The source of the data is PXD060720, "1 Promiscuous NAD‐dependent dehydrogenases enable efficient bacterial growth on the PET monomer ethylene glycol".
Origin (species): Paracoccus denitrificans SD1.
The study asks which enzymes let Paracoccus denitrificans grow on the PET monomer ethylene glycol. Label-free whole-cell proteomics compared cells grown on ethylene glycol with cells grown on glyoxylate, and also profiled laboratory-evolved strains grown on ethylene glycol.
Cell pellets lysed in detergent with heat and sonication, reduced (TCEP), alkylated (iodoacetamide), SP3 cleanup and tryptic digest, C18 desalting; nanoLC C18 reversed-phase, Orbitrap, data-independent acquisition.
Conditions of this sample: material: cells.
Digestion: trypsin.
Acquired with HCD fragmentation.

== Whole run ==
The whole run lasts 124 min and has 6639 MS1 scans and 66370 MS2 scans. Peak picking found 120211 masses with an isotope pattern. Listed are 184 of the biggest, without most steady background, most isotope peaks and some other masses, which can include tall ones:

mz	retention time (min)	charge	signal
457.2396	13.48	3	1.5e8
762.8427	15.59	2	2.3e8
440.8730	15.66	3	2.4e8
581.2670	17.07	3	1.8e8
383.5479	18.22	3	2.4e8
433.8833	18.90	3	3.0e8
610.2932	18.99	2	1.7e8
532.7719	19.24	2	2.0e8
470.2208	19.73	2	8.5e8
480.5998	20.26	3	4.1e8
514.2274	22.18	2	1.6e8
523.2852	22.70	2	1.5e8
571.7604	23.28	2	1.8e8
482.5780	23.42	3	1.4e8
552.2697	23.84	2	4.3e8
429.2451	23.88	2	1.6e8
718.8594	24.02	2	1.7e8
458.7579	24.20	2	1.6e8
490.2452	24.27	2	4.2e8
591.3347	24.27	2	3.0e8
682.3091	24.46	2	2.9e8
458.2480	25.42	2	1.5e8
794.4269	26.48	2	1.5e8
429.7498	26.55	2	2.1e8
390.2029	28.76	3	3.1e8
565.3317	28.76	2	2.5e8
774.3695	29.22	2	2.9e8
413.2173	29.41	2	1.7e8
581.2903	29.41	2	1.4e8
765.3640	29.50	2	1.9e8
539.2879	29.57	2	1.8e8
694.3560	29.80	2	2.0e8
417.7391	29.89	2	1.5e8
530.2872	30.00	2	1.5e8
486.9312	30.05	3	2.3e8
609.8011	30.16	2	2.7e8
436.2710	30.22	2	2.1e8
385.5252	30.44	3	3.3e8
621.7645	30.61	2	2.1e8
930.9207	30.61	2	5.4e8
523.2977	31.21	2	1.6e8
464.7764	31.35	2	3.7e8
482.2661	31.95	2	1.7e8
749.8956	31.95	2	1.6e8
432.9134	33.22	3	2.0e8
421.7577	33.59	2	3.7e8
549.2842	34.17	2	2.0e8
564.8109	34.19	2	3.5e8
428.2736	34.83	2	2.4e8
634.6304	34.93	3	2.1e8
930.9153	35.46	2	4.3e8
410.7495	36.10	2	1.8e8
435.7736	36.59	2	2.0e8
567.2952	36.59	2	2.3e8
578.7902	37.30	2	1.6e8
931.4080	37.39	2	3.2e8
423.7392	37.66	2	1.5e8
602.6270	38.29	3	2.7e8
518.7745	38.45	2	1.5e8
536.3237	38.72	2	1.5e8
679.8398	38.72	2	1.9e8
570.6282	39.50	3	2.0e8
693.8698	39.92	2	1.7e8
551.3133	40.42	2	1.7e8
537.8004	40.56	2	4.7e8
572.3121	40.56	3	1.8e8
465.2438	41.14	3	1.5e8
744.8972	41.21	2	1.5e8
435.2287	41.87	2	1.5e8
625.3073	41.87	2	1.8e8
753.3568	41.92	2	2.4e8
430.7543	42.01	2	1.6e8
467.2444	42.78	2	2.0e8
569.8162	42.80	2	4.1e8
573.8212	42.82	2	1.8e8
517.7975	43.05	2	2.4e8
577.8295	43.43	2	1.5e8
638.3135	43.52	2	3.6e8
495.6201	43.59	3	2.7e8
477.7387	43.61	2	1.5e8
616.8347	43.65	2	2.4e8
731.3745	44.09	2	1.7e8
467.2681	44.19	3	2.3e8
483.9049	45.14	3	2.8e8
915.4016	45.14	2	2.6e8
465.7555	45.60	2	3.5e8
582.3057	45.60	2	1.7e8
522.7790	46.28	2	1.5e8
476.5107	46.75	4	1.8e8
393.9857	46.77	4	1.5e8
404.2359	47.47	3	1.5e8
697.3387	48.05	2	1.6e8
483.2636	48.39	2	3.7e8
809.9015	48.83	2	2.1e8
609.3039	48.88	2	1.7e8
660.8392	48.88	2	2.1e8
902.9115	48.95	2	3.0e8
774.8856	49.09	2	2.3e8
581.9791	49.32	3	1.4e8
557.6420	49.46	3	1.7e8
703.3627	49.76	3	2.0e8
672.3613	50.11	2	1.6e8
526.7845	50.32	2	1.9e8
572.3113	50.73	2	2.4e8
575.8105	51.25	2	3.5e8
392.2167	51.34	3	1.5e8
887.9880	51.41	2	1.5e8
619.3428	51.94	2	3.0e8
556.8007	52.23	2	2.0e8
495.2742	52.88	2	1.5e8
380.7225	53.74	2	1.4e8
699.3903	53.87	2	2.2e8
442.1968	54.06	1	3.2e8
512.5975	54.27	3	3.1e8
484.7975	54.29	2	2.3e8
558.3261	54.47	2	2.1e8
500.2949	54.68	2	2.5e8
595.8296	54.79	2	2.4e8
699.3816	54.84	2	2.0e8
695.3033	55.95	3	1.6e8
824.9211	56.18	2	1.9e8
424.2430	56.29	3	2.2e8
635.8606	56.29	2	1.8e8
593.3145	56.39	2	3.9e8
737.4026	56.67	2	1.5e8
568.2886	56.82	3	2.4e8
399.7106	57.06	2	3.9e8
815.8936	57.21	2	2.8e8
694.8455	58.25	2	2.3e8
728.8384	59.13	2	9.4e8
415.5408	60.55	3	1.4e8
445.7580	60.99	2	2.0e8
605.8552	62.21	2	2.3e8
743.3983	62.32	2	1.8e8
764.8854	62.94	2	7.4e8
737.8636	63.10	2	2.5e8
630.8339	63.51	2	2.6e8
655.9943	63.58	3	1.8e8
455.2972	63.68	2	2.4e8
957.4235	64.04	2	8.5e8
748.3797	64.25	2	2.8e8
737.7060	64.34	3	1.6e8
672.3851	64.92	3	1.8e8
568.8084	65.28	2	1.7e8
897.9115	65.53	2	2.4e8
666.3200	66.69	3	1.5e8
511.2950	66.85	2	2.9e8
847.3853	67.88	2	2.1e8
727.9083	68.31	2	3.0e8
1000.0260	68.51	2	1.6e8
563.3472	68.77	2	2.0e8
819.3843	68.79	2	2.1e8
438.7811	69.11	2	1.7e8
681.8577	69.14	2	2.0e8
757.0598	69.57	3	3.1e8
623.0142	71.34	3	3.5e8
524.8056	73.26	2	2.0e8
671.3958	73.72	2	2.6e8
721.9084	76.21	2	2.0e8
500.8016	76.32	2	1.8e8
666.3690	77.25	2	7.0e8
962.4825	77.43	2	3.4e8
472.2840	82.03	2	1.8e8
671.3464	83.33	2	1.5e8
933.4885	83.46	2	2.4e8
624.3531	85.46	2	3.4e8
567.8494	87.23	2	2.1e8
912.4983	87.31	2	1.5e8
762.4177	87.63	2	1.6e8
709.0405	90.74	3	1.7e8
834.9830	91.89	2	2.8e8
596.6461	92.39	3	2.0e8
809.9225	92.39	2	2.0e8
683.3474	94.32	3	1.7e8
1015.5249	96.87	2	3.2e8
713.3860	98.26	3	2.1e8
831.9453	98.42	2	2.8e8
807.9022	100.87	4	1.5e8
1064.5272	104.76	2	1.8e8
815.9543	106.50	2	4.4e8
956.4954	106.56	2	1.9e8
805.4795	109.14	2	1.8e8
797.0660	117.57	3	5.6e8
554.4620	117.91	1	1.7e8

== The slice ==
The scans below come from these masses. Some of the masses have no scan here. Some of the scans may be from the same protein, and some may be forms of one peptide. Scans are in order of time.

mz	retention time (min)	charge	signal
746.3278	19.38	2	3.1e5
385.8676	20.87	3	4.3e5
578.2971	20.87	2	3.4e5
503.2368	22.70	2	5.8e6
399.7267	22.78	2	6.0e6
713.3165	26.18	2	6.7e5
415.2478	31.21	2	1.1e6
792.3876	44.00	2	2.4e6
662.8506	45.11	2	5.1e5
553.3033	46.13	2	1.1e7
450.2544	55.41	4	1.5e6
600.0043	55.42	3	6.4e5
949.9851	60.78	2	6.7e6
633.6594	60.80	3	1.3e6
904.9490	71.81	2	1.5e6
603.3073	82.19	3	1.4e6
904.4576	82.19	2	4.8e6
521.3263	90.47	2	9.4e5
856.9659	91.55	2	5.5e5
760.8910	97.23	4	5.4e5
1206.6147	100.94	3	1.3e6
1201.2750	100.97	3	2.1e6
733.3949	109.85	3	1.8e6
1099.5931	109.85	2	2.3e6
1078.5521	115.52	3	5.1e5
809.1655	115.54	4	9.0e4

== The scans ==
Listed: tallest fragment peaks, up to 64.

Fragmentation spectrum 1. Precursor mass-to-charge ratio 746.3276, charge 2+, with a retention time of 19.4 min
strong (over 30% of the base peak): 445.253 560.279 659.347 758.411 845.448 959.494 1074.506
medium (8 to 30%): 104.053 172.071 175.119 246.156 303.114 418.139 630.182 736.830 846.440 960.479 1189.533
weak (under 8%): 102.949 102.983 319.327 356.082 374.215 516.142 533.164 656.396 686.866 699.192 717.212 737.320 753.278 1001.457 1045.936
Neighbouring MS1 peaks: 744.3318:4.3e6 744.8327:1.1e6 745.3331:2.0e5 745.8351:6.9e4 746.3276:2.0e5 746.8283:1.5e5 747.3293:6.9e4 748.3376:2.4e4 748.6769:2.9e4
Peak annotations: imm. M (104.053); int GN (172.071); y(1)+ (175.119); y(2)+ (246.156); b(3)+ (303.114); y(3)+ (374.215); b(4)+ (418.139); y(4)+ (445.253); b(5)-NH3+ (516.142); b(5)+ (533.164); y(5)+ (560.279); b(6)-NH3+ (630.182); y(6)+ (659.347); b(7)-NH3+ (717.212); precursor-H2O++ (737.320); y(7)+ (758.411); y(8)+ (845.448); y(9)+ (959.494); y(10)+ (1074.506); y(11)+ (1189.533)
Top hit: MGNDDNSVVDAQAR
How sure: near certain, 99%

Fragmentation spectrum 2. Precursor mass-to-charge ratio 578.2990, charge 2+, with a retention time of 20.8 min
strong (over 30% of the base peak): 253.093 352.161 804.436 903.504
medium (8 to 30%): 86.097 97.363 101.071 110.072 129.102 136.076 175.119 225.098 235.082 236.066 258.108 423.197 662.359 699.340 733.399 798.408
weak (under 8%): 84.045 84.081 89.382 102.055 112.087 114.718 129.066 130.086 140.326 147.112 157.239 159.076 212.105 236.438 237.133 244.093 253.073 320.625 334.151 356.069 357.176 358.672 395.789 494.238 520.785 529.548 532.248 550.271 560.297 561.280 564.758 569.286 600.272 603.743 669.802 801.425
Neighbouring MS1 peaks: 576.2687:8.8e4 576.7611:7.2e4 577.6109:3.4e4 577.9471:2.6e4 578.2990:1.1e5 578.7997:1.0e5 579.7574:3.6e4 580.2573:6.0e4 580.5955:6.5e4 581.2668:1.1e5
Peak annotations: imm. Q-NH3 (84.045); imm. Q (101.071); imm. H (110.072); imm. R-NH3 (112.087); imm. Y (136.076); y(1)+ (175.119); a(2)+ (225.098); b(2)-H2O+ (235.082); int HV (237.133); b(2)+ (253.093); b(3)-H2O+ (334.151); b(3)+ (352.161); b(4)+ (423.197); b(5)+ (494.238); y(9)++ (520.785); y(5)+ (662.359); y(6)+ (733.399); y(7)+ (804.436); y(8)+ (903.504)
Top hit: DHVAAPVQYR
How sure: near certain, 99%

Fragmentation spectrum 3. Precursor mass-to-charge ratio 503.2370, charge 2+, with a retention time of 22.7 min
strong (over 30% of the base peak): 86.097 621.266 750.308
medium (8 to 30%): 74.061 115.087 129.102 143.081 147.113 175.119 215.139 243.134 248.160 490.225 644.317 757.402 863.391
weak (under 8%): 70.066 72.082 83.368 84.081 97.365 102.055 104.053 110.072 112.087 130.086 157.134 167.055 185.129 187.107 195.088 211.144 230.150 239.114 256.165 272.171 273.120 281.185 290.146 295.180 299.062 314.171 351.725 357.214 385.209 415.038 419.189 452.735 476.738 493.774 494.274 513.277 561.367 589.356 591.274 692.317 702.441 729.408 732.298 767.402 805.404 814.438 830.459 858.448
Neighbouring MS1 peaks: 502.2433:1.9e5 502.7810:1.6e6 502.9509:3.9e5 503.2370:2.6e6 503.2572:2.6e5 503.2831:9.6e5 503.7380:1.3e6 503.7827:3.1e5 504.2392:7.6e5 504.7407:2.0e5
Peak annotations: imm. L/I (86.097); imm. E (102.055); imm. M (104.053); imm. R-NH3 (112.087); a(2)+ (115.087); b(2)+ (143.081); int AI-CO (157.134); y(1)+ (175.119); int AI (185.129); int IE-CO (215.139); int IE (243.134); b(3)+ (256.165); y(2)-NH3+ (273.120); y(2)+ (290.146); int AIE (314.171); a(4)+ (357.214); b(4)+ (385.209); y(3)+ (419.189); y(4)+ (490.225); y(5)+ (621.266); y(6)-H2O+ (732.298); y(6)+ (750.308); y(7)+ (863.391)
Top hit: AAIEMAEDR
How sure: near certain, 99%
Another precursor seems to contribute: RLNEMLTK, charge 2, m/z 502.78; its peaks: y(1)+ (147.113); y(2)+ (248.160); b(4)+ (513.277); b(5)+ (644.317); b(6)+ (757.402); b(7)+ (858.448)

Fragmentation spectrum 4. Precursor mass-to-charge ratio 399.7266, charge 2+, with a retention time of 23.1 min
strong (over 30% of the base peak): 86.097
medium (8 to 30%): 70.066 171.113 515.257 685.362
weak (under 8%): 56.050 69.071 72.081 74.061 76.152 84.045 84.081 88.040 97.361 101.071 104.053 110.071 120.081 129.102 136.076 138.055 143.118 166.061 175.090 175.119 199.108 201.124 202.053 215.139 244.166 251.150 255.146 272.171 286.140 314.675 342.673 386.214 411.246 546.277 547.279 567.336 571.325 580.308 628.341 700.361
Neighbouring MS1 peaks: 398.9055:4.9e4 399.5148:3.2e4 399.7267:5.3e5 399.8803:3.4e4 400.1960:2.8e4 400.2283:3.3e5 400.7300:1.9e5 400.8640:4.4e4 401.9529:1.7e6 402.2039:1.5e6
Peak annotations: imm. P (70.066); imm. E-H2O (84.045); imm. L/I (86.097); a(2)+ (143.118); b(2)+ (171.113); y(1)+ (175.119); y(2)-NH3+ (255.146); y(2)+ (272.171); y(5)++ (314.675); y(3)+ (386.214); y(4)+ (515.257); y(5)+ (628.341); y(6)+ (685.362)
Top hit: IGLENPR
How sure: near certain, 99%

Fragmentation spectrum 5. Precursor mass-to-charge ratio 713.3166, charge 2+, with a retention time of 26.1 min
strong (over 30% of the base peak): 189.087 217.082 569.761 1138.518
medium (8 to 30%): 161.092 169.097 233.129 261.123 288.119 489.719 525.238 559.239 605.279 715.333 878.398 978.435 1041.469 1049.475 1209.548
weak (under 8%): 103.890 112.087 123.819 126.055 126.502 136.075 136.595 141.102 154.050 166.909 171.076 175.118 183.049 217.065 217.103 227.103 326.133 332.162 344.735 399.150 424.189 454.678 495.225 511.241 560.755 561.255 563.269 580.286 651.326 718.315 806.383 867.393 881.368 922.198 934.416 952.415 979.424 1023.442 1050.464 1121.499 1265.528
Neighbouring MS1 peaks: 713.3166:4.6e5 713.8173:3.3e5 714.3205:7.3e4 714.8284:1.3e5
Peak annotations: imm. R-NH3 (112.087); imm. Y (136.075); int AP-CO (141.102); y(2)+ (161.092); int AP (169.097); a(2)+ (189.087); b(2)+ (217.082); int PE (227.103); int PY-CO (233.129); int PY (261.123); b(3)+ (288.119); int APY (332.162); int PEGD (399.150); int PYY (424.189); int APYY (495.225); y(6)+ (559.239); y(10)-H2O++ (560.755); y(10)-NH3++ (561.255); y(10)++ (569.761); int PYYR (580.286); y(11)++ (605.279); y(7)+ (715.333); int PYYRPE (806.383); b(7)+ (867.393); y(8)+ (878.398); y(9)-H2O+ (1023.442); y(9)+ (1041.469); y(10)-NH3+ (1121.499); y(10)+ (1138.518); y(11)+ (1209.548); b(11)+ (1265.528)
Top hit: SEAPYYRPEGDAA
How sure: near certain, 99%

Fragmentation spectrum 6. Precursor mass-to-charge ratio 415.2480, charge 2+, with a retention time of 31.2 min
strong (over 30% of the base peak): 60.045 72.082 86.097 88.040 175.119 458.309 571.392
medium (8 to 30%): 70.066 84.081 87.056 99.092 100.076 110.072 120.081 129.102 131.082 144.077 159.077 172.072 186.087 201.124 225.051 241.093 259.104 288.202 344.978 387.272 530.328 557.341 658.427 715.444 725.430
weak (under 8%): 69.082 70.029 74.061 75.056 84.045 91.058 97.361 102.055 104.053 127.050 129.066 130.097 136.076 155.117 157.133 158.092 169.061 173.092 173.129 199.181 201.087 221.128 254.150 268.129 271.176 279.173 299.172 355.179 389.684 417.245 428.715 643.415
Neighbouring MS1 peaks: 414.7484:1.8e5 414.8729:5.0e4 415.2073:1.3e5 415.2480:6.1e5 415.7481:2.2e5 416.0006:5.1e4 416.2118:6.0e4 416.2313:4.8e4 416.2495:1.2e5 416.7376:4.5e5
Peak annotations: imm. S (60.045); imm. V (72.082); imm. L/I (86.097); a(1)+ (87.056); a(2)+ (144.077); y(1)-NH3+ (158.092); b(2)+ (172.072); int SI-CO (173.129); y(1)+ (175.119); int SI (201.124); b(3)-H2O+ (241.093); b(3)+ (259.104); y(2)-NH3+ (271.176); y(2)+ (288.202); y(3)+ (387.272); y(4)+ (458.309); y(5)+ (571.392); y(6)+ (658.427); y(7)+ (715.444)
Top hit: NGSIAVLR
How sure: near certain, 99%
Another precursor seems to contribute: GQLIIER, charge 2, m/z 414.75; its peaks: b(2)+ (186.087); b(3)+ (299.172); y(3)+ (417.245); y(4)+ (530.328); y(5)+ (643.415)

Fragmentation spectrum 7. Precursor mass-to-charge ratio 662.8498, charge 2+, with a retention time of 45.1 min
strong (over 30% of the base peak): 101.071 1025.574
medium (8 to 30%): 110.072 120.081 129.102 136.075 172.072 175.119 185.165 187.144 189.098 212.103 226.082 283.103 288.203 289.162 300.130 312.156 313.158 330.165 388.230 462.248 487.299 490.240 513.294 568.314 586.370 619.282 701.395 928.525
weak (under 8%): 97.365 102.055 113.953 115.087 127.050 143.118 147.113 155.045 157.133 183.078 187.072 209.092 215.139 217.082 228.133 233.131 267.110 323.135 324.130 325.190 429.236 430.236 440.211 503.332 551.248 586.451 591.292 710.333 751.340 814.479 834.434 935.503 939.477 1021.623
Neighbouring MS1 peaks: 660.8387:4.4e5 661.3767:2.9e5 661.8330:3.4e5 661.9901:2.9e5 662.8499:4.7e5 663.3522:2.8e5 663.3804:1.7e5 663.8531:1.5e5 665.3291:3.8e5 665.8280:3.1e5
Peak annotations: imm. Q (101.071); b(2)-NH3+ (155.045); b(2)+ (172.072); y(1)+ (175.119); int PN (212.103); int NL (228.133); b(3)-NH3+ (283.103); y(3)+ (289.162); b(3)+ (300.130); int PNL (325.190); y(4)+ (388.230); int PNLD (440.211); y(5)+ (487.299); y(10)++ (513.294); y(11)-H2O++ (568.314); y(6)+ (586.370); y(7)+ (701.395); y(8)+ (814.479); y(9)+ (928.525); y(10)+ (1025.574)
Top hit: GNQPNLDVVVGGR
How sure: near certain, 99%

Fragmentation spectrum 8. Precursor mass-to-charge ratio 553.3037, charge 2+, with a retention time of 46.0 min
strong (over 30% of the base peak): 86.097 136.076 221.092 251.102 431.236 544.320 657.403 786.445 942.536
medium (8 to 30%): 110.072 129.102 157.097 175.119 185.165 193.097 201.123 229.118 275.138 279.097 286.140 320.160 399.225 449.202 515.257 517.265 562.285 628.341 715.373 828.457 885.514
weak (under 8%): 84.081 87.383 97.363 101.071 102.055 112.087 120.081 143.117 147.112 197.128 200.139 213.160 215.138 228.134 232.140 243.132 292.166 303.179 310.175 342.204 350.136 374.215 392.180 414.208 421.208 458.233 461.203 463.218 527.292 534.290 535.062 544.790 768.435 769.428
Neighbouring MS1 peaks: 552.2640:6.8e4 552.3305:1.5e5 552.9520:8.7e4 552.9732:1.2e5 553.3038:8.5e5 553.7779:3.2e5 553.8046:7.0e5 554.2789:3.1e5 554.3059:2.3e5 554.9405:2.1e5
Peak annotations: imm. L/I (86.097); imm. Q (101.071); imm. E (102.055); imm. R-NH3 (112.087); int GV-CO (129.102); imm. Y (136.076); int GV (157.097); y(1)+ (175.119); a(2)+ (193.097); int VE-CO (201.123); int EL-CO (215.138); b(2)+ (221.092); int VE (229.118); int EL (243.132); int GVE (286.140); a(3)+ (292.166); y(2)+ (303.179); b(3)+ (320.160); int VEL (342.204); y(3)+ (374.215); int GVEL (399.225); y(4)-NH3+ (414.208); a(4)+ (421.208); y(4)+ (431.236); b(4)+ (449.202); y(5)-NH3+ (527.292); a(5)+ (534.290); y(5)+ (544.320); precursor-NH3++ (544.790); b(5)+ (562.285); y(6)+ (657.403); y(7)-H2O+ (768.435); y(7)+ (786.445); y(8)+ (885.514); y(9)+ (942.536)
Top hit: YGVELIGAQR
How sure: near certain, 99%

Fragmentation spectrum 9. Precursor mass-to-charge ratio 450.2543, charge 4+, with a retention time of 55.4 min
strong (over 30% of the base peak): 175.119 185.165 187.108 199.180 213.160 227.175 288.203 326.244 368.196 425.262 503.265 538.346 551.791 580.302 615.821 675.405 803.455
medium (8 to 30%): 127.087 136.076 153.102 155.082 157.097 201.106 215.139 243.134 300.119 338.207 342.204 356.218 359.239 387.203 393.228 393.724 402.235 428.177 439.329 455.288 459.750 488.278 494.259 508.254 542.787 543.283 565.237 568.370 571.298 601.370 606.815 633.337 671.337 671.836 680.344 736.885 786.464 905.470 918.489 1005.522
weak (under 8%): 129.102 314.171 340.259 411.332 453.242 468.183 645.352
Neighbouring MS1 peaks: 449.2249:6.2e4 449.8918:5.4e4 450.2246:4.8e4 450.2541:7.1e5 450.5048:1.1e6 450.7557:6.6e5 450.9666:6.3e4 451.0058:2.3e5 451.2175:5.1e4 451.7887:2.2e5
Peak annotations: int GP-CO (127.087); int GP (155.082); y(1)+ (175.119); a(2)+ (185.165); int LL-CO (199.180); b(2)+ (213.160); int LE-CO (215.139); int LL (227.175); int LE (243.134); y(2)+ (288.203); int PSD (300.119); int LEA (314.171); b(3)+ (326.244); y(5)++ (338.207); int LLL (340.259); int LLE (356.218); y(9)+++ (368.196); y(10)+++ (387.203); y(6)-NH3++ (393.724); y(6)++ (402.235); a(4)+ (411.332); y(3)+ (425.262); int PSDQ (428.177); b(4)+ (439.329); y(7)++ (459.750); int SDQH (468.183); y(8)-H2O++ (494.259); y(8)++ (503.265); y(4)+ (538.346); y(9)-H2O++ (542.787); y(9)-NH3++ (543.283); y(9)++ (551.791); int PSDQH (565.237); b(5)+ (568.370); y(10)-H2O++ (571.298); y(10)++ (580.302); y(11)-H2O++ (606.815); y(11)++ (615.821); y(12)-H2O++ (671.337); y(12)-H2O++ M+1 (671.836); y(5)+ (675.405); y(12)++ (680.344); y(13)++ (736.885); y(7)+ (918.489); y(8)+ (1005.522)
Top hit: VLLLEAGPSDQHIHIR
How sure: near certain, 99%

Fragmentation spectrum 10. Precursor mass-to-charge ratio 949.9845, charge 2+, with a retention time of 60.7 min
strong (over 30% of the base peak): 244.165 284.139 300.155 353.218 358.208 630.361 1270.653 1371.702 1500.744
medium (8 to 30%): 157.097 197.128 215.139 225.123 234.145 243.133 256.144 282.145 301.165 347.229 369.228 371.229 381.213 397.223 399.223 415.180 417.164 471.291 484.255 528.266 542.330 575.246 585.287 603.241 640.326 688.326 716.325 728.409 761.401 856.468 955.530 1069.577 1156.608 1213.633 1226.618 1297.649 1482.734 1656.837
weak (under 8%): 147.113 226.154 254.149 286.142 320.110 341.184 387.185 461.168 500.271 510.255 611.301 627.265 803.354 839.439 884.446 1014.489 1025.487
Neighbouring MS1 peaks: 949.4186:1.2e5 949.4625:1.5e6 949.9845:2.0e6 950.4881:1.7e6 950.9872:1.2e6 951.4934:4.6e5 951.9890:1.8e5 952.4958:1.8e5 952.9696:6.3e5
Peak annotations: y(1)+ (147.113); int GV (157.097); a(2)+ (215.139); b(2)-H2O+ (225.123); y(2)-H2O+ (226.154); b(2)+ (243.133); y(2)+ (244.165); b(3)-H2O+ (282.145); int GVE (286.142); b(3)+ (300.155); y(3)-NH3+ (341.184); y(3)+ (358.208); a(4)+ (371.229); b(4)-H2O+ (381.213); int GVET (387.185); b(4)+ (399.223); y(4)+ (471.291); a(5)+ (500.271); b(5)-H2O+ (510.255); b(5)+ (528.266); y(5)+ (542.330); b(6)-H2O+ (611.301); y(6)+ (728.409); y(7)-NH3+ (839.439); y(7)+ (856.468); y(8)+ (955.530); b(11)-H2O+ (1025.487); y(9)+ (1069.577); y(10)+ (1156.608); y(11)+ (1213.633); y(12)+ (1270.653); y(13)+ (1371.702); y(14)-H2O+ (1482.734); y(14)+ (1500.744); y(16)+ (1656.837)
Top hit: EIGVETGGSNVQWAINPK
How sure: near certain, 99%

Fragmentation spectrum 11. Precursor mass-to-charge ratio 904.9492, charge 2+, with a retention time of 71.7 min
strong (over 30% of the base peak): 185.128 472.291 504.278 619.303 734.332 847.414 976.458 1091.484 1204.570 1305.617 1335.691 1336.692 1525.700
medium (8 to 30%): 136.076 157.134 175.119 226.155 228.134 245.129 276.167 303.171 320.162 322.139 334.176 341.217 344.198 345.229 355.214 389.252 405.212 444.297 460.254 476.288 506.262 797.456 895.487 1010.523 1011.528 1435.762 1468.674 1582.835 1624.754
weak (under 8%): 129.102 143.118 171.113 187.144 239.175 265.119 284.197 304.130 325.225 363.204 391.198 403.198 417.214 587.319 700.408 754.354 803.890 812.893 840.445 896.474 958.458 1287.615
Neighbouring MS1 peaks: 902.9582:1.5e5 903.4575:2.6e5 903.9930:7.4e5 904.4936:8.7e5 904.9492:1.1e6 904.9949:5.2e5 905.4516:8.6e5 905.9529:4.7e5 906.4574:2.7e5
Peak annotations: imm. Y (136.076); int AV-CO (143.118); a(2)+ (157.134); int AV (171.113); y(1)+ (175.119); b(2)+ (185.128); int AVG (228.134); int YT (265.119); y(2)+ (276.167); b(3)+ (284.197); int GYT-H2O (304.130); int VGY (320.162); int GYT (322.139); b(4)+ (341.217); y(3)+ (389.252); int AVGY (391.198); a(5)+ (476.288); b(5)+ (504.278); b(6)-H2O+ (587.319); y(5)+ (619.303); b(7)-H2O+ (700.408); y(6)+ (734.332); y(13)-H2O++ (754.354); y(14)-H2O++ (803.890); y(14)++ (812.893); y(7)+ (847.414); y(8)+ (976.458); y(9)+ (1091.484); y(10)+ (1204.570); b(12)-H2O+ (1287.615); b(12)+ (1305.617); y(12)+ (1468.674); y(13)+ (1525.700); y(14)+ (1624.754)
Top hit: LAVGYTLDELDN(deam)DITR
How sure: near certain, 98%

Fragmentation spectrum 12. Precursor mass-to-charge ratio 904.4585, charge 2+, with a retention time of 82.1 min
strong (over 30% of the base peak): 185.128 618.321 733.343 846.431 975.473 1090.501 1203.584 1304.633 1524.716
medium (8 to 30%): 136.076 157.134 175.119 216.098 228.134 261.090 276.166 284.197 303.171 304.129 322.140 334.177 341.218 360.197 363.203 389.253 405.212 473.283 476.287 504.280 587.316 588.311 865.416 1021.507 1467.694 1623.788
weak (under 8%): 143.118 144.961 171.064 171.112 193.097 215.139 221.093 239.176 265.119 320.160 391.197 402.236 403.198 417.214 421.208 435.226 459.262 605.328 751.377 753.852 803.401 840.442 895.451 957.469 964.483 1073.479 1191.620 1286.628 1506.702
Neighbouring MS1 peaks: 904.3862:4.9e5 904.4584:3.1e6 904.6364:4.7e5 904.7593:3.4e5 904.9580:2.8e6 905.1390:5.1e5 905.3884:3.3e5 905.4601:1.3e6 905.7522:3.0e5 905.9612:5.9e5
Compared with scan 11, this peptide measures about 0.98 Da lighter. Shared peaks include scan 11's b(2)+, b(3)+, b(4)+, b(5)+, y(1)+, y(2)+ and y(3)+. Shifted by that mass: that scan's b(12)+ to 1304.633, y(5)+ to 618.321, y(6)+ to 733.343, y(7)+ to 846.431, y(8)+ to 975.473.
Peak annotations: imm. Y (136.076); int AV-CO (143.118); a(2)+ (157.134); int AV (171.112); y(1)+ (175.119); b(2)+ (185.128); int GY-CO (193.097); int TL (215.139); int GY (221.093); int AVG (228.134); int YT (265.119); y(2)+ (276.166); b(3)+ (284.197); int GYT-H2O (304.129); int VGY (320.160); int GYT (322.140); b(4)+ (341.218); y(3)+ (389.253); int AVGY (391.197); int VGYT (421.208); int GYTL (435.226); a(5)+ (476.287); b(5)+ (504.280); b(6)-H2O+ (587.316); b(6)+ (605.328); y(5)+ (618.321); y(6)+ (733.343); y(13)-H2O++ (753.852); y(7)+ (846.431); precursor-H2O++ (895.451); y(8)-H2O+ (957.469); y(8)+ (975.473); y(9)-NH3+ (1073.479); y(9)+ (1090.501); y(10)+ (1203.584); b(12)-H2O+ (1286.628); b(12)+ (1304.633); y(12)+ (1467.694); y(13)-H2O+ (1506.702); y(13)+ (1524.716); y(14)+ (1623.788)
Top hit: LAVGYTLDELDNDITR
How sure: near certain, 99%

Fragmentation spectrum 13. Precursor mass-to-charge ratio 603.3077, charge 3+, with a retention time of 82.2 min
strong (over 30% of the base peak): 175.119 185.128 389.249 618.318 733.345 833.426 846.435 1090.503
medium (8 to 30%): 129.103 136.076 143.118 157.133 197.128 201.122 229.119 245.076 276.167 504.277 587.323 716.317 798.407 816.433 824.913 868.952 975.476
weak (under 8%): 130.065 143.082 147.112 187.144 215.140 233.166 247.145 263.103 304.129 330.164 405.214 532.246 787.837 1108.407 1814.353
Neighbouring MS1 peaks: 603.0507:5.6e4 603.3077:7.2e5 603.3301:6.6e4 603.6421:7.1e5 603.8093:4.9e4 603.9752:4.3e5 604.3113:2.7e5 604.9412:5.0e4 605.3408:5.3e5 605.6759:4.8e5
Same neutral mass as scan 12, in a different charge state and at about the same time. The peaks in common include scan 12's y(1)+, y(2)+, y(3)+, y(5)+, y(6)+, y(7)+, y(8)+ and y(9)+.
Peak annotations: imm. Y (136.076); a(2)+ (157.133); y(1)+ (175.119); b(2)+ (185.128); int TL-CO (187.144); int TL-H2O (197.128); int LD-CO (201.122); int TL (215.140); int LD (229.119); int DE (245.076); y(2)+ (276.167); int TLD (330.164); y(3)+ (389.249); b(5)+ (504.277); b(6)-H2O+ (587.323); y(5)+ (618.318); y(6)-NH3+ (716.317); y(6)+ (733.345); b(8)+ (833.426); y(7)+ (846.435); y(8)+ (975.476); y(9)+ (1090.503)
Top hit: LAVGYTLDELDNDITR
How sure: near certain, 99%

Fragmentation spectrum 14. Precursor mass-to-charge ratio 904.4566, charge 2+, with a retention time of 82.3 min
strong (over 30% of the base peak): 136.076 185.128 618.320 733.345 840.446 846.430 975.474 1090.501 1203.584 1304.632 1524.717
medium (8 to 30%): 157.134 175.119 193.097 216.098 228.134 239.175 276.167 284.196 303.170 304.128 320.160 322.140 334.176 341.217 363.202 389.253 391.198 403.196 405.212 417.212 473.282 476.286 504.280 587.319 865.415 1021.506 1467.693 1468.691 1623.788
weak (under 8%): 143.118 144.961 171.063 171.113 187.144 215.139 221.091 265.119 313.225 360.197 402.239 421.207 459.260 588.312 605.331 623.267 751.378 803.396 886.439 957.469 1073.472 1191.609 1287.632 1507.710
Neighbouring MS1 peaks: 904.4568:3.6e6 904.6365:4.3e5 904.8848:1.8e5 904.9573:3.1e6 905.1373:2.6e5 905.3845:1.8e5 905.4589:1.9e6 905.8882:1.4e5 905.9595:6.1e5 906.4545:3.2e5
Same neutral mass as scan 13, at another charge and at about the same time. The peaks in common include scan 13's y(1)+, y(2)+, y(3)+, y(5)+, y(6)+, y(7)+, y(8)+ and y(9)+.
Peak annotations: imm. Y (136.076); int AV-CO (143.118); a(2)+ (157.134); int AV (171.113); y(1)+ (175.119); b(2)+ (185.128); int TL-CO (187.144); int GY-CO (193.097); int TL (215.139); int GY (221.091); int AVG (228.134); int YT (265.119); y(2)+ (276.167); b(3)+ (284.196); int GYT-H2O (304.128); a(4)+ (313.225); int VGY (320.160); int GYT (322.140); b(4)+ (341.217); y(3)+ (389.253); int AVGY (391.198); int VGYT (421.207); a(5)+ (476.286); b(5)+ (504.280); b(6)-H2O+ (587.319); b(6)+ (605.331); y(5)+ (618.320); y(6)+ (733.345); y(14)-H2O++ (803.396); y(7)+ (846.430); y(8)-H2O+ (957.469); y(8)+ (975.474); y(9)-NH3+ (1073.472); y(9)+ (1090.501); y(10)+ (1203.584); b(12)+ (1304.632); y(12)+ (1467.693); y(12)+ M+1 (1468.691); y(13)+ (1524.717); y(14)+ (1623.788)
Top hit: LAVGYTLDELDNDITR
How sure: near certain, 99%

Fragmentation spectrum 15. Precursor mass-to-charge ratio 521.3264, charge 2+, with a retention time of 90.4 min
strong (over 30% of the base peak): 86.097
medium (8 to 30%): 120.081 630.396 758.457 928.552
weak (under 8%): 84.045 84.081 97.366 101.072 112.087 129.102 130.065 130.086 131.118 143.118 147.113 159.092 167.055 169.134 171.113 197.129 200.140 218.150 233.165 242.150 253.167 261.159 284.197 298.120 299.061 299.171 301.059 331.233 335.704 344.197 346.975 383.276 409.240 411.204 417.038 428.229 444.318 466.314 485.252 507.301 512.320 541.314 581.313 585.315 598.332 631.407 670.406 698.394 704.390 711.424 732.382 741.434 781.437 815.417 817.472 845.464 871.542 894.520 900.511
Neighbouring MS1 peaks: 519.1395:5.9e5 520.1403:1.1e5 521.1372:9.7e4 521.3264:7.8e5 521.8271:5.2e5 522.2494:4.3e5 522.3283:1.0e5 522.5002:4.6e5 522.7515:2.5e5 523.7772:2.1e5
Peak annotations: imm. Q-NH3 (84.045); imm. K-NH3 (84.081); imm. L/I (86.097); imm. Q (101.072); y(1)-H2O+ (129.102); y(1)-NH3+ (130.086); a(2)+ (143.118); y(1)+ (147.113); imm. W (159.092); b(2)+ (171.113); y(2)-H2O+ (200.140); y(2)+ (218.150); int LQ (242.150); b(3)+ (284.197); int GLQ (299.171); y(3)+ (331.233); int LQW (428.229); y(4)+ (444.318); int GLQW (485.252); precursor-H2O++ (512.320); int LQWL (541.314); b(5)-NH3+ (581.313); b(5)+ (598.332); y(5)+ (630.396); b(6)+ (711.424); y(6)-NH3+ (741.434); y(6)+ (758.457); y(7)+ (871.542); y(8)+ (928.552)
Top hit: LGLQWLLAK
How sure: near certain, 99%

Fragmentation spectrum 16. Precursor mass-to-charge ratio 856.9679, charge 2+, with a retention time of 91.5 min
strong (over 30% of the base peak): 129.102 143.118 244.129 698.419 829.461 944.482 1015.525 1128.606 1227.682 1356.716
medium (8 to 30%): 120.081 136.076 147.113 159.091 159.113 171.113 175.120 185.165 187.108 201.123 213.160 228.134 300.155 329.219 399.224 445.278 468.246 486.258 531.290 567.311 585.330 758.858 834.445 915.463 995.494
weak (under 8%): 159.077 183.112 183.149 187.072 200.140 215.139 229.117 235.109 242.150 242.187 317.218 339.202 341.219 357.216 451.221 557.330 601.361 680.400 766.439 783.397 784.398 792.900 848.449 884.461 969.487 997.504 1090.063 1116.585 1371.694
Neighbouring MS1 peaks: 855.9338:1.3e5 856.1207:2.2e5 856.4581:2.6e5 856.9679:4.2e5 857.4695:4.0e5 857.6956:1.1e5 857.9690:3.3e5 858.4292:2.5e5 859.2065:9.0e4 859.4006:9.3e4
Peak annotations: y(1)-H2O+ (129.102); int GI-CO (143.118); y(1)+ (147.113); int AD-CO (159.077); a(2)+ (159.113); int GI (171.113); int VL-CO (185.165); int AD (187.072); b(2)+ (187.108); int EV-CO (201.123); int VL (213.160); int VGA (228.134); int EV (229.117); int AGL (242.150); y(2)-H2O+ (242.187); b(3)+ (244.129); int GIE (300.155); y(3)+ (317.218); a(4)+ (329.219); b(4)-H2O+ (339.202); b(4)+ (357.216); int VGIE (399.224); y(5)+ (445.278); b(5)-H2O+ (468.246); b(5)+ (486.258); a(6)+ (557.330); b(6)-H2O+ (567.311); b(6)+ (585.330); y(7)+ (601.361); b(7)-H2O+ (680.400); b(7)+ (698.419); y(9)+ (829.461); precursor-NH3++ (848.449); b(9)+ (884.461); y(10)+ (944.482); b(10)-H2O+ (997.504); b(10)+ (1015.525); y(12)+ (1128.606); y(13)+ (1227.682); y(14)+ (1356.716)
Top hit: SVGIEVLADMPGVGAGLK
How sure: near certain, 99%

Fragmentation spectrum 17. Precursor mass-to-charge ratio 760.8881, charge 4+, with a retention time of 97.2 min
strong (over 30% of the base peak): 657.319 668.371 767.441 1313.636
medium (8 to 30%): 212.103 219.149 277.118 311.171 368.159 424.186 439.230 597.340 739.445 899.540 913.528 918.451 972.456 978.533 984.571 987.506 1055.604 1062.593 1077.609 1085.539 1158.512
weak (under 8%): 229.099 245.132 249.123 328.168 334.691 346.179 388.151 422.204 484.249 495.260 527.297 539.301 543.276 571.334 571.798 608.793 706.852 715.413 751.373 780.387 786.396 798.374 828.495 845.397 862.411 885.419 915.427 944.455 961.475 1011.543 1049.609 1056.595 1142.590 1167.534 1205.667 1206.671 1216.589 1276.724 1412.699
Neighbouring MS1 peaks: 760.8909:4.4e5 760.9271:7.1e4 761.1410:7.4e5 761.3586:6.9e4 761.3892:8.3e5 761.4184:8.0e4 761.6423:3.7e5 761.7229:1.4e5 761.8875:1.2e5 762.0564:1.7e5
Peak annotations: int PN (212.103); int PM (229.099); int FE-CO (249.123); int FE (277.118); int VPN (311.171); int VPM (328.168); b(6)++ (334.691); int FEF (424.186); int PNVQ (439.230); b(4)+ (484.249); y(5)+ (527.297); b(10)++ (539.301); y(10)++ (543.276); b(5)+ (597.340); y(11)++ (608.793); y(12)++ (657.319); b(6)+ (668.371); y(13)++ (706.852); a(7)+ (739.445); b(7)+ (767.441); y(14)++ (780.387); y(7)+ (786.396); y(8)+ (915.427); y(16)++ (918.451); y(9)+ (972.456); b(9)+ (978.533); a(10)+ (1049.609); b(10)+ (1077.609); y(10)+ (1085.539); b(11)+ (1205.667); b(11)+ M+1 (1206.671); y(11)+ (1216.589); y(12)+ (1313.636); y(13)+ (1412.699)
Top hit: TRPEIAVPNVQFEFVPMLGEMQHGSVK
How sure: near certain, 99%
Another precursor seems to contribute: LMTLYALNLELAR, charge 2, m/z 760.93; its peaks: b(2)+ (245.132); b(3)+ (346.179); y(6)+ (715.413); y(7)+ (828.495); y(9)+ (1062.593); y(11)+ (1276.724)

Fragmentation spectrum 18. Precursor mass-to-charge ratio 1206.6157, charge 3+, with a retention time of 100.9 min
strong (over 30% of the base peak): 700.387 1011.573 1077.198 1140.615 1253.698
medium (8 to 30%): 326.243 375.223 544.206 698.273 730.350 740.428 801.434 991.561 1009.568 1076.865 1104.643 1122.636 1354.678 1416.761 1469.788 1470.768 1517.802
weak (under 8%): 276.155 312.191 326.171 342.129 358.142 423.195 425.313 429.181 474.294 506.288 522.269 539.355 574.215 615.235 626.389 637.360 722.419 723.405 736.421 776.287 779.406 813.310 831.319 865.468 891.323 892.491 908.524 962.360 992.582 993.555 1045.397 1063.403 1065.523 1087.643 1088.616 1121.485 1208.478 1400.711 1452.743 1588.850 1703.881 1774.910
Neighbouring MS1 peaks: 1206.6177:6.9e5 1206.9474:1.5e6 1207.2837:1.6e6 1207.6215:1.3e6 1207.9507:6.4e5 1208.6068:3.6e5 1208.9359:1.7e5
Peak annotations: y(2)+ (276.155); int PIT (312.191); int PEV (326.171); b(3)+ (326.243); int DPE (342.129); y(3)+ (375.223); b(4)+ (425.313); y(4)+ (474.294); y(9)++ (506.288); b(5)+ (539.355); b(6)+ (626.389); int PITPEV (637.360); y(6)+ (700.387); b(7)-H2O+ (722.419); b(7)-NH3+ (723.405); b(7)+ (740.428); y(7)+ (801.434); b(9)+ (908.524); b(10)-H2O+ (991.561); y(9)-H2O+ (993.555); b(10)+ (1009.568); y(9)+ (1011.573); y(19)-H2O++ (1065.523); b(11)-H2O+ (1104.643); y(10)+ (1140.615); b(12)+ (1253.698); y(12)+ (1416.761); b(14)-NH3+ (1452.743); y(13)+ (1517.802); y(14)+ (1588.850); y(15)+ (1703.881); y(16)+ (1774.910)
Top hit: VILVNSNPATIMTDPEM(ox)ADATYIEPITPEVVEK as its M+1 isotope
How sure: likely, 75%
Close rivals: VILVNSNPATIMTDP(ox)EMADATYIEPITPEVVEK as its M+1 isotope - long shot, 5%; VILVNSNPATIM(ox)TDPEMADATYIEPITPEVVEK as its M+1 isotope - long shot, 5%
Localization is not certain.

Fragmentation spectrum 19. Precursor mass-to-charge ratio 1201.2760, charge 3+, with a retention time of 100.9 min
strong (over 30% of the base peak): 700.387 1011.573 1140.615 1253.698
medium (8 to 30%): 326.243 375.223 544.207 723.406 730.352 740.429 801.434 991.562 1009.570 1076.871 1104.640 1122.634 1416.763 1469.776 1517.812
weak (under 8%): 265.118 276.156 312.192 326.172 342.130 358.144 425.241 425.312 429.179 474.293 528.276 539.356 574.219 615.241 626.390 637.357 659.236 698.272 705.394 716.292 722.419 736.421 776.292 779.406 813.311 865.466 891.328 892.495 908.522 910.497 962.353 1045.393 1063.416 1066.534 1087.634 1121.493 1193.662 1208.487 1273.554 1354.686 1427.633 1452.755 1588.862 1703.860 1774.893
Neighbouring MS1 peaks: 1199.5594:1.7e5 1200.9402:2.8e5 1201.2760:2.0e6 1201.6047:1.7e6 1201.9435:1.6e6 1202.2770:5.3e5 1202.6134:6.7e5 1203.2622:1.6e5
Peak annotations: int TY (265.118); y(2)+ (276.156); int PIT (312.192); int PEV (326.172); b(3)+ (326.243); int DPE (342.130); int PEM (358.144); y(3)+ (375.223); int PEVV (425.241); b(4)+ (425.312); int PEMA (429.179); y(4)+ (474.293); b(5)+ (539.356); int PEMAD (544.207); int PEMADA (615.241); b(6)+ (626.390); int PITPEV (637.357); y(6)+ (700.387); b(7)-H2O+ (722.419); b(7)-NH3+ (723.406); b(7)+ (740.429); y(7)+ (801.434); b(9)+ (908.522); b(10)-H2O+ (991.562); b(10)+ (1009.570); y(9)+ (1011.573); y(19)++ (1066.534); b(11)-H2O+ (1104.640); y(10)+ (1140.615); b(12)+ (1253.698); y(12)+ (1416.763); b(14)-NH3+ (1452.755); b(14)+ (1469.776); y(13)+ (1517.812); y(14)+ (1588.862); y(15)+ (1703.860); y(16)+ (1774.893)
Top hit: VILVNSNPATIMTDPEMADATYIEPITPEVVEK as its M+1 isotope
How sure: near certain, 99%

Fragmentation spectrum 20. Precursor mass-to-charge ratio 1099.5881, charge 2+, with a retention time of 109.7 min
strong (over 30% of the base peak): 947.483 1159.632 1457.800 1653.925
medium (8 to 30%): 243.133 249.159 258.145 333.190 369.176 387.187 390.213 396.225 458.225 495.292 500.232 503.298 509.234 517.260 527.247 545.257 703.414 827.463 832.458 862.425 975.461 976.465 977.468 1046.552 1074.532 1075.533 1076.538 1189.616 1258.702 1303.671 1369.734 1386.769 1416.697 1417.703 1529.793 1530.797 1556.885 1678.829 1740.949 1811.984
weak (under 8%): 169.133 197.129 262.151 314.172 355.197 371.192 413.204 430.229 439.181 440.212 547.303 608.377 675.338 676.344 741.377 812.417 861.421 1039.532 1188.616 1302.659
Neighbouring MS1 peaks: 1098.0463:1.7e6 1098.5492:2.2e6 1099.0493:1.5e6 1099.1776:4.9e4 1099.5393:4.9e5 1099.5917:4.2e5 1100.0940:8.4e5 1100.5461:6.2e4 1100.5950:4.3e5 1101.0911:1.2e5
Peak annotations: int PV-CO (169.133); int PV (197.129); int LE (243.133); b(3)+ (258.145); int LEA (314.172); y(2)+ (333.190); int ASPV (355.197); b(4)-H2O+ (369.176); int GLEA (371.192); b(4)+ (387.187); y(3)+ (390.213); int PVAQ (396.225); a(5)+ (430.229); b(5)-H2O+ (440.212); b(5)+ (458.225); int PVAQV (495.292); y(4)+ (503.298); a(6)+ (517.260); b(6)-H2O+ (527.247); b(6)+ (545.257); int PVAQVL (608.377); y(6)+ (703.414); b(8)+ (741.377); b(9)+ (812.417); y(15)++ (827.463); y(7)+ (832.458); y(8)+ (947.483); b(11)+ (1039.532); y(9)+ (1046.552); y(10)+ (1159.632); y(11)+ (1258.702); y(12)-NH3+ (1369.734); y(12)+ (1386.769); y(13)+ (1457.800); y(15)+ (1653.925); y(16)+ (1740.949); y(17)+ (1811.984)
Top hit: SGLEASPVAQVLVDESLLGWK
How sure: near certain, 99%
Another precursor seems to contribute: YLENFLNNLVNWENVASR, charge 2, m/z 1098.04; its peaks: y(2)+ (262.151); y(6)+ (675.338); y(7)+ (861.421); y(8)+ (975.461); y(9)+ (1074.532)

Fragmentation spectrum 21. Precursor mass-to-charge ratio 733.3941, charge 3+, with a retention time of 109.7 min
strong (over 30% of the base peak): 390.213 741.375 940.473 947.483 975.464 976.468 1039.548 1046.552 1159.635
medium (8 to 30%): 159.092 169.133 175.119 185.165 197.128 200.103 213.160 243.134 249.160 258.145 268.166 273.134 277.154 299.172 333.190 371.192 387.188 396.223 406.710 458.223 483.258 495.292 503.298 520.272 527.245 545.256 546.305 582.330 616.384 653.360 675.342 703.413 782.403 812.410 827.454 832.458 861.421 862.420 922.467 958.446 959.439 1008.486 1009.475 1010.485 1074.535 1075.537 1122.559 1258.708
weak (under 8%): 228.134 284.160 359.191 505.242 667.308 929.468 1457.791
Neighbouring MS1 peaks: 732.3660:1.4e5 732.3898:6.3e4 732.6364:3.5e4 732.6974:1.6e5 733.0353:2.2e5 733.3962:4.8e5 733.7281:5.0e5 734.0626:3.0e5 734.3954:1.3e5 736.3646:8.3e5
The same neutral mass as scan 20, at another charge and at about the same time. Shared peaks include scan 20's y(6)+, y(7)+, y(8)+, y(9)+, y(10)+, y(11)+, y(13)+ and y(15)++.
Peak annotations: imm. W (159.092); int PV-CO (169.133); int VL-CO (185.165); int PV (197.128); int AQ (200.103); int VL (213.160); int QV (228.134); int LE (243.134); b(3)+ (258.145); int PVA (268.166); int SPV (284.160); int VAQ (299.172); y(2)+ (333.190); a(4)+ (359.191); int GLEA (371.192); b(4)+ (387.188); y(3)+ (390.213); int PVAQ (396.223); b(5)+ (458.223); int PVAQV (495.292); y(4)+ (503.298); b(6)-H2O+ (527.245); b(6)+ (545.256); y(5)+ (616.384); y(6)+ (703.413); b(8)+ (741.375); b(9)+ (812.410); y(15)++ (827.454); y(7)+ (832.458); b(10)-H2O+ (922.467); y(8)-H2O+ (929.468); b(10)+ (940.473); y(8)+ (947.483); b(11)+ (1039.548); y(9)+ (1046.552); y(10)+ (1159.635); y(11)+ (1258.708); y(13)+ (1457.791)
Top hit: SGLEASPVAQVLVDESLLGWK
How sure: near certain, 99%
Another precursor seems to contribute: YLENFLNNLVNWENVASR, charge 3, m/z 732.37; its peaks: y(1)+ (175.119); b(2)+ (277.154); b(5)+ (667.308); y(6)+ (675.342); y(7)+ (861.421); y(8)+ (975.464); y(9)+ (1074.535)

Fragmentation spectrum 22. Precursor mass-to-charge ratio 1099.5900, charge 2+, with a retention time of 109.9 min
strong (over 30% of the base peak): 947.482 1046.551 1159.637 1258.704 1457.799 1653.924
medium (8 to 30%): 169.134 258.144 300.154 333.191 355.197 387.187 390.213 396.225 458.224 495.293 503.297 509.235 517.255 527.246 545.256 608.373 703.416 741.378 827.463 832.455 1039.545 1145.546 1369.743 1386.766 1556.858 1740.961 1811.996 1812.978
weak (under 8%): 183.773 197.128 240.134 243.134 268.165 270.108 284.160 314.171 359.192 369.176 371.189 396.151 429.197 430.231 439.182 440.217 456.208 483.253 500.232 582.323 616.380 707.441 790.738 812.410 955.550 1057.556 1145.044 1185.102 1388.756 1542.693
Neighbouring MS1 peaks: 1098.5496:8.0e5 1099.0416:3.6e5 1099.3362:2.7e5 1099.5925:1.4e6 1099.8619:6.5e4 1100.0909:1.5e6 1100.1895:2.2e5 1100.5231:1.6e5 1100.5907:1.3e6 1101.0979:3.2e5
Same precursor as scan 20 and at about the same time. Shared peaks include that scan's y(10)+, y(11)+, y(12)+, y(13)+, y(15)+, y(15)++, y(16)+ and y(17)+.
Peak annotations: int PV-CO (169.134); int PV (197.128); b(3)-H2O+ (240.134); int LE (243.134); b(3)+ (258.144); int PVA (268.165); int SPV (284.160); int GLE (300.154); int LEA (314.171); y(2)+ (333.191); int ASPV (355.197); a(4)+ (359.192); b(4)-H2O+ (369.176); b(4)+ (387.187); y(3)+ (390.213); int PVAQ (396.225); a(5)+ (430.231); b(5)-H2O+ (440.217); b(5)+ (458.224); int PVAQV (495.293); y(4)+ (503.297); b(6)-H2O+ (527.246); b(6)+ (545.256); int PVAQVL (608.373); y(5)+ (616.380); y(6)+ (703.416); b(8)+ (741.378); b(9)+ (812.410); y(15)++ (827.463); y(7)+ (832.455); y(8)+ (947.482); b(11)+ (1039.545); y(9)+ (1046.551); y(10)+ (1159.637); y(11)+ (1258.704); y(12)-NH3+ (1369.743); y(12)+ (1386.766); y(13)+ (1457.799); y(14)+ (1556.858); y(15)+ (1653.924); y(16)+ (1740.961); y(17)+ (1811.996)
Top hit: SGLEASPVAQVLVDESLLGWK
How sure: near certain, 99%

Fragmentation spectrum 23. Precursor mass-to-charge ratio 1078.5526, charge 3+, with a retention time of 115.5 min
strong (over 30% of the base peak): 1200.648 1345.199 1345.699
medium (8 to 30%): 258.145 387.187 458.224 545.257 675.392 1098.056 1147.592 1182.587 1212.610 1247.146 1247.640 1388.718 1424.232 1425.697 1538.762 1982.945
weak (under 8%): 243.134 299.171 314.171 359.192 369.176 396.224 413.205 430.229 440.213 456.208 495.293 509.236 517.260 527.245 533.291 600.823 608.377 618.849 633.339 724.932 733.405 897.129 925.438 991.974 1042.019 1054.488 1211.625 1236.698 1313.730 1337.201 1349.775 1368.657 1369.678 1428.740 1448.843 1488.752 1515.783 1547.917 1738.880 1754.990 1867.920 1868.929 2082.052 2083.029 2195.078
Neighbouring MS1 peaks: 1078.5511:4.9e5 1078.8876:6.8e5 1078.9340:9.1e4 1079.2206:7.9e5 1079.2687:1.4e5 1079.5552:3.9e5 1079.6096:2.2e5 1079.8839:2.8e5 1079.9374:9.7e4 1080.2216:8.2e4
Relative to scan 22, this peptide measures about 1035.47 Da heavier. Shared peaks include scan 22's b(3)+, b(4)+, b(5)+ and b(6)+. Moved by the same mass: scan 22's y(2)+ to 1368.657 (y(10)+ here), y(3)+ to 1425.697 (y(11)+ here), y(4)+ to 1538.762 (y(12)+ here), y(6)+ to 1738.880 (y(14)+ here), y(7)+ to 1867.920 (y(15)+ here).
Peak annotations: int LE (243.134); b(3)+ (258.145); int VAQ (299.171); int LEA (314.171); a(4)+ (359.192); b(4)-H2O+ (369.176); b(4)+ (387.187); int PVAQ (396.224); a(5)+ (430.229); b(5)-H2O+ (440.213); b(5)+ (458.224); int PVAQV (495.293); a(6)+ (517.260); b(6)-H2O+ (527.245); b(6)+ (545.257); int PVAQVL (608.377); y(5)+ (633.339); y(7)+ (925.438); y(16)++ (991.974); y(8)+ (1054.488); y(18)++ (1098.056); y(19)++ (1147.592); y(9)+ (1182.587); y(20)++ (1211.625); y(21)++ (1247.146); y(21)++ M+1 (1247.640); y(23)++ (1345.199); y(23)++ M+1 (1345.699); y(10)+ (1368.657); y(24)++ (1388.718); y(25)++ (1424.232); y(11)+ (1425.697); y(26)++ (1488.752); y(12)+ (1538.762); y(14)+ (1738.880); y(15)+ (1867.920); y(15)+ M+1 (1868.929); y(16)+ (1982.945); y(18)+ (2195.078)
Top hit: SGLEASPVAQVLVDESLLGWKEYEMEVVR
How sure: near certain, 99%
Another precursor seems to contribute: GGTLVVVRPEVELVVTASDIPEQITVDLTGK, charge 3, m/z 1078.93; its peaks: y(5)+ (533.291); y(7)+ (733.405); y(11)+ (1200.648); b(12)+ (1236.698); y(12)+ (1313.730); b(13)+ (1349.775); b(14)+ (1448.843); y(14)+ (1515.783); b(15)+ (1547.917)

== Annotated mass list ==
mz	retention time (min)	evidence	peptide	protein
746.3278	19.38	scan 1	MGNDDNSVVDAQAR	Glucose-methanol-choline oxidoreductase (A1B0W1)
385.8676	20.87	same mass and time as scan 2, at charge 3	DHVAAPVQYR	Glucose-methanol-choline oxidoreductase (A1B0W1)
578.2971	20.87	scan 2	DHVAAPVQYR	Glucose-methanol-choline oxidoreductase (A1B0W1)
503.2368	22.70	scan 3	AAIEMAEDR	carB
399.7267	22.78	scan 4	IGLENPR	carB
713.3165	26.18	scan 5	SEAPYYRPEGDAA	Glucose-methanol-choline oxidoreductase (A1B0W1)
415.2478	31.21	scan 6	NGSIAVLR	carB
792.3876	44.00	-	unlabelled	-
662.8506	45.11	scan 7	GNQPNLDVVVGGR	Glucose-methanol-choline oxidoreductase (A1B0W1)
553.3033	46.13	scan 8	YGVELIGAQR	carB
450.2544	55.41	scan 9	VLLLEAGPSDQHIHIR	Glucose-methanol-choline oxidoreductase (A1B0W1)
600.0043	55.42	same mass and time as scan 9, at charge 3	VLLLEAGPSDQHIHIR	Glucose-methanol-choline oxidoreductase (A1B0W1)
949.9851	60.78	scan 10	EIGVETGGSNVQWAINPK	carB
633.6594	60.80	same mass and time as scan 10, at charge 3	EIGVETGGSNVQWAINPK	carB
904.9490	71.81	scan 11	LAVGYTLDELDN(deam)DITR	carB
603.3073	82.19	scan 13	LAVGYTLDELDNDITR	carB
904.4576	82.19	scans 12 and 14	LAVGYTLDELDNDITR	carB
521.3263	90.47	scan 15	LGLQWLLAK	Glucose-methanol-choline oxidoreductase (A1B0W1)
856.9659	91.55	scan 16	SVGIEVLADMPGVGAGLK	Glucose-methanol-choline oxidoreductase (A1B0W1)
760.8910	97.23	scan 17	TRPEIAVPNVQFEFVPMLGEMQHGSVK	Glucose-methanol-choline oxidoreductase (A1B0W1)
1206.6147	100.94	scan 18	VILVNSNPATIMTDPEM(ox)ADATYIEPITPEVVEK as its M+1 isotope (site uncertain)	carB
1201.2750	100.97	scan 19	VILVNSNPATIMTDPEMADATYIEPITPEVVEK as its M+1 isotope	carB
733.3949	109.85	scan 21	SGLEASPVAQVLVDESLLGWK	carB
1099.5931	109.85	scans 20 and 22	SGLEASPVAQVLVDESLLGWK	carB
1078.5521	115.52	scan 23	SGLEASPVAQVLVDESLLGWKEYEMEVVR	carB
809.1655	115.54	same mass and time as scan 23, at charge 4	SGLEASPVAQVLVDESLLGWKEYEMEVVR	carB

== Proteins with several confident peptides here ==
- Scans 1, 2, 5, 7, 9, 15, 16 and 17: 8 peptides of Glucose-methanol-choline oxidoreductase (Pden_1044, A1B0W1). These scans cover residues 39-54, 214-226, 283-310, 329-337, 354-380, 483-496 and 543-555 of its 555 residues.
- Scans 3, 4, 6, 8, 10, 11, 12, 13, 14, 18, 19, 20, 21, 22 and 23: 9 peptides of Carbamoyl phosphate synthase large chain (carB, A1B380). These scans cover residues 44-76, 111-129, 139-145, 207-235, 279-304 and 339-354 of its 1110 residues.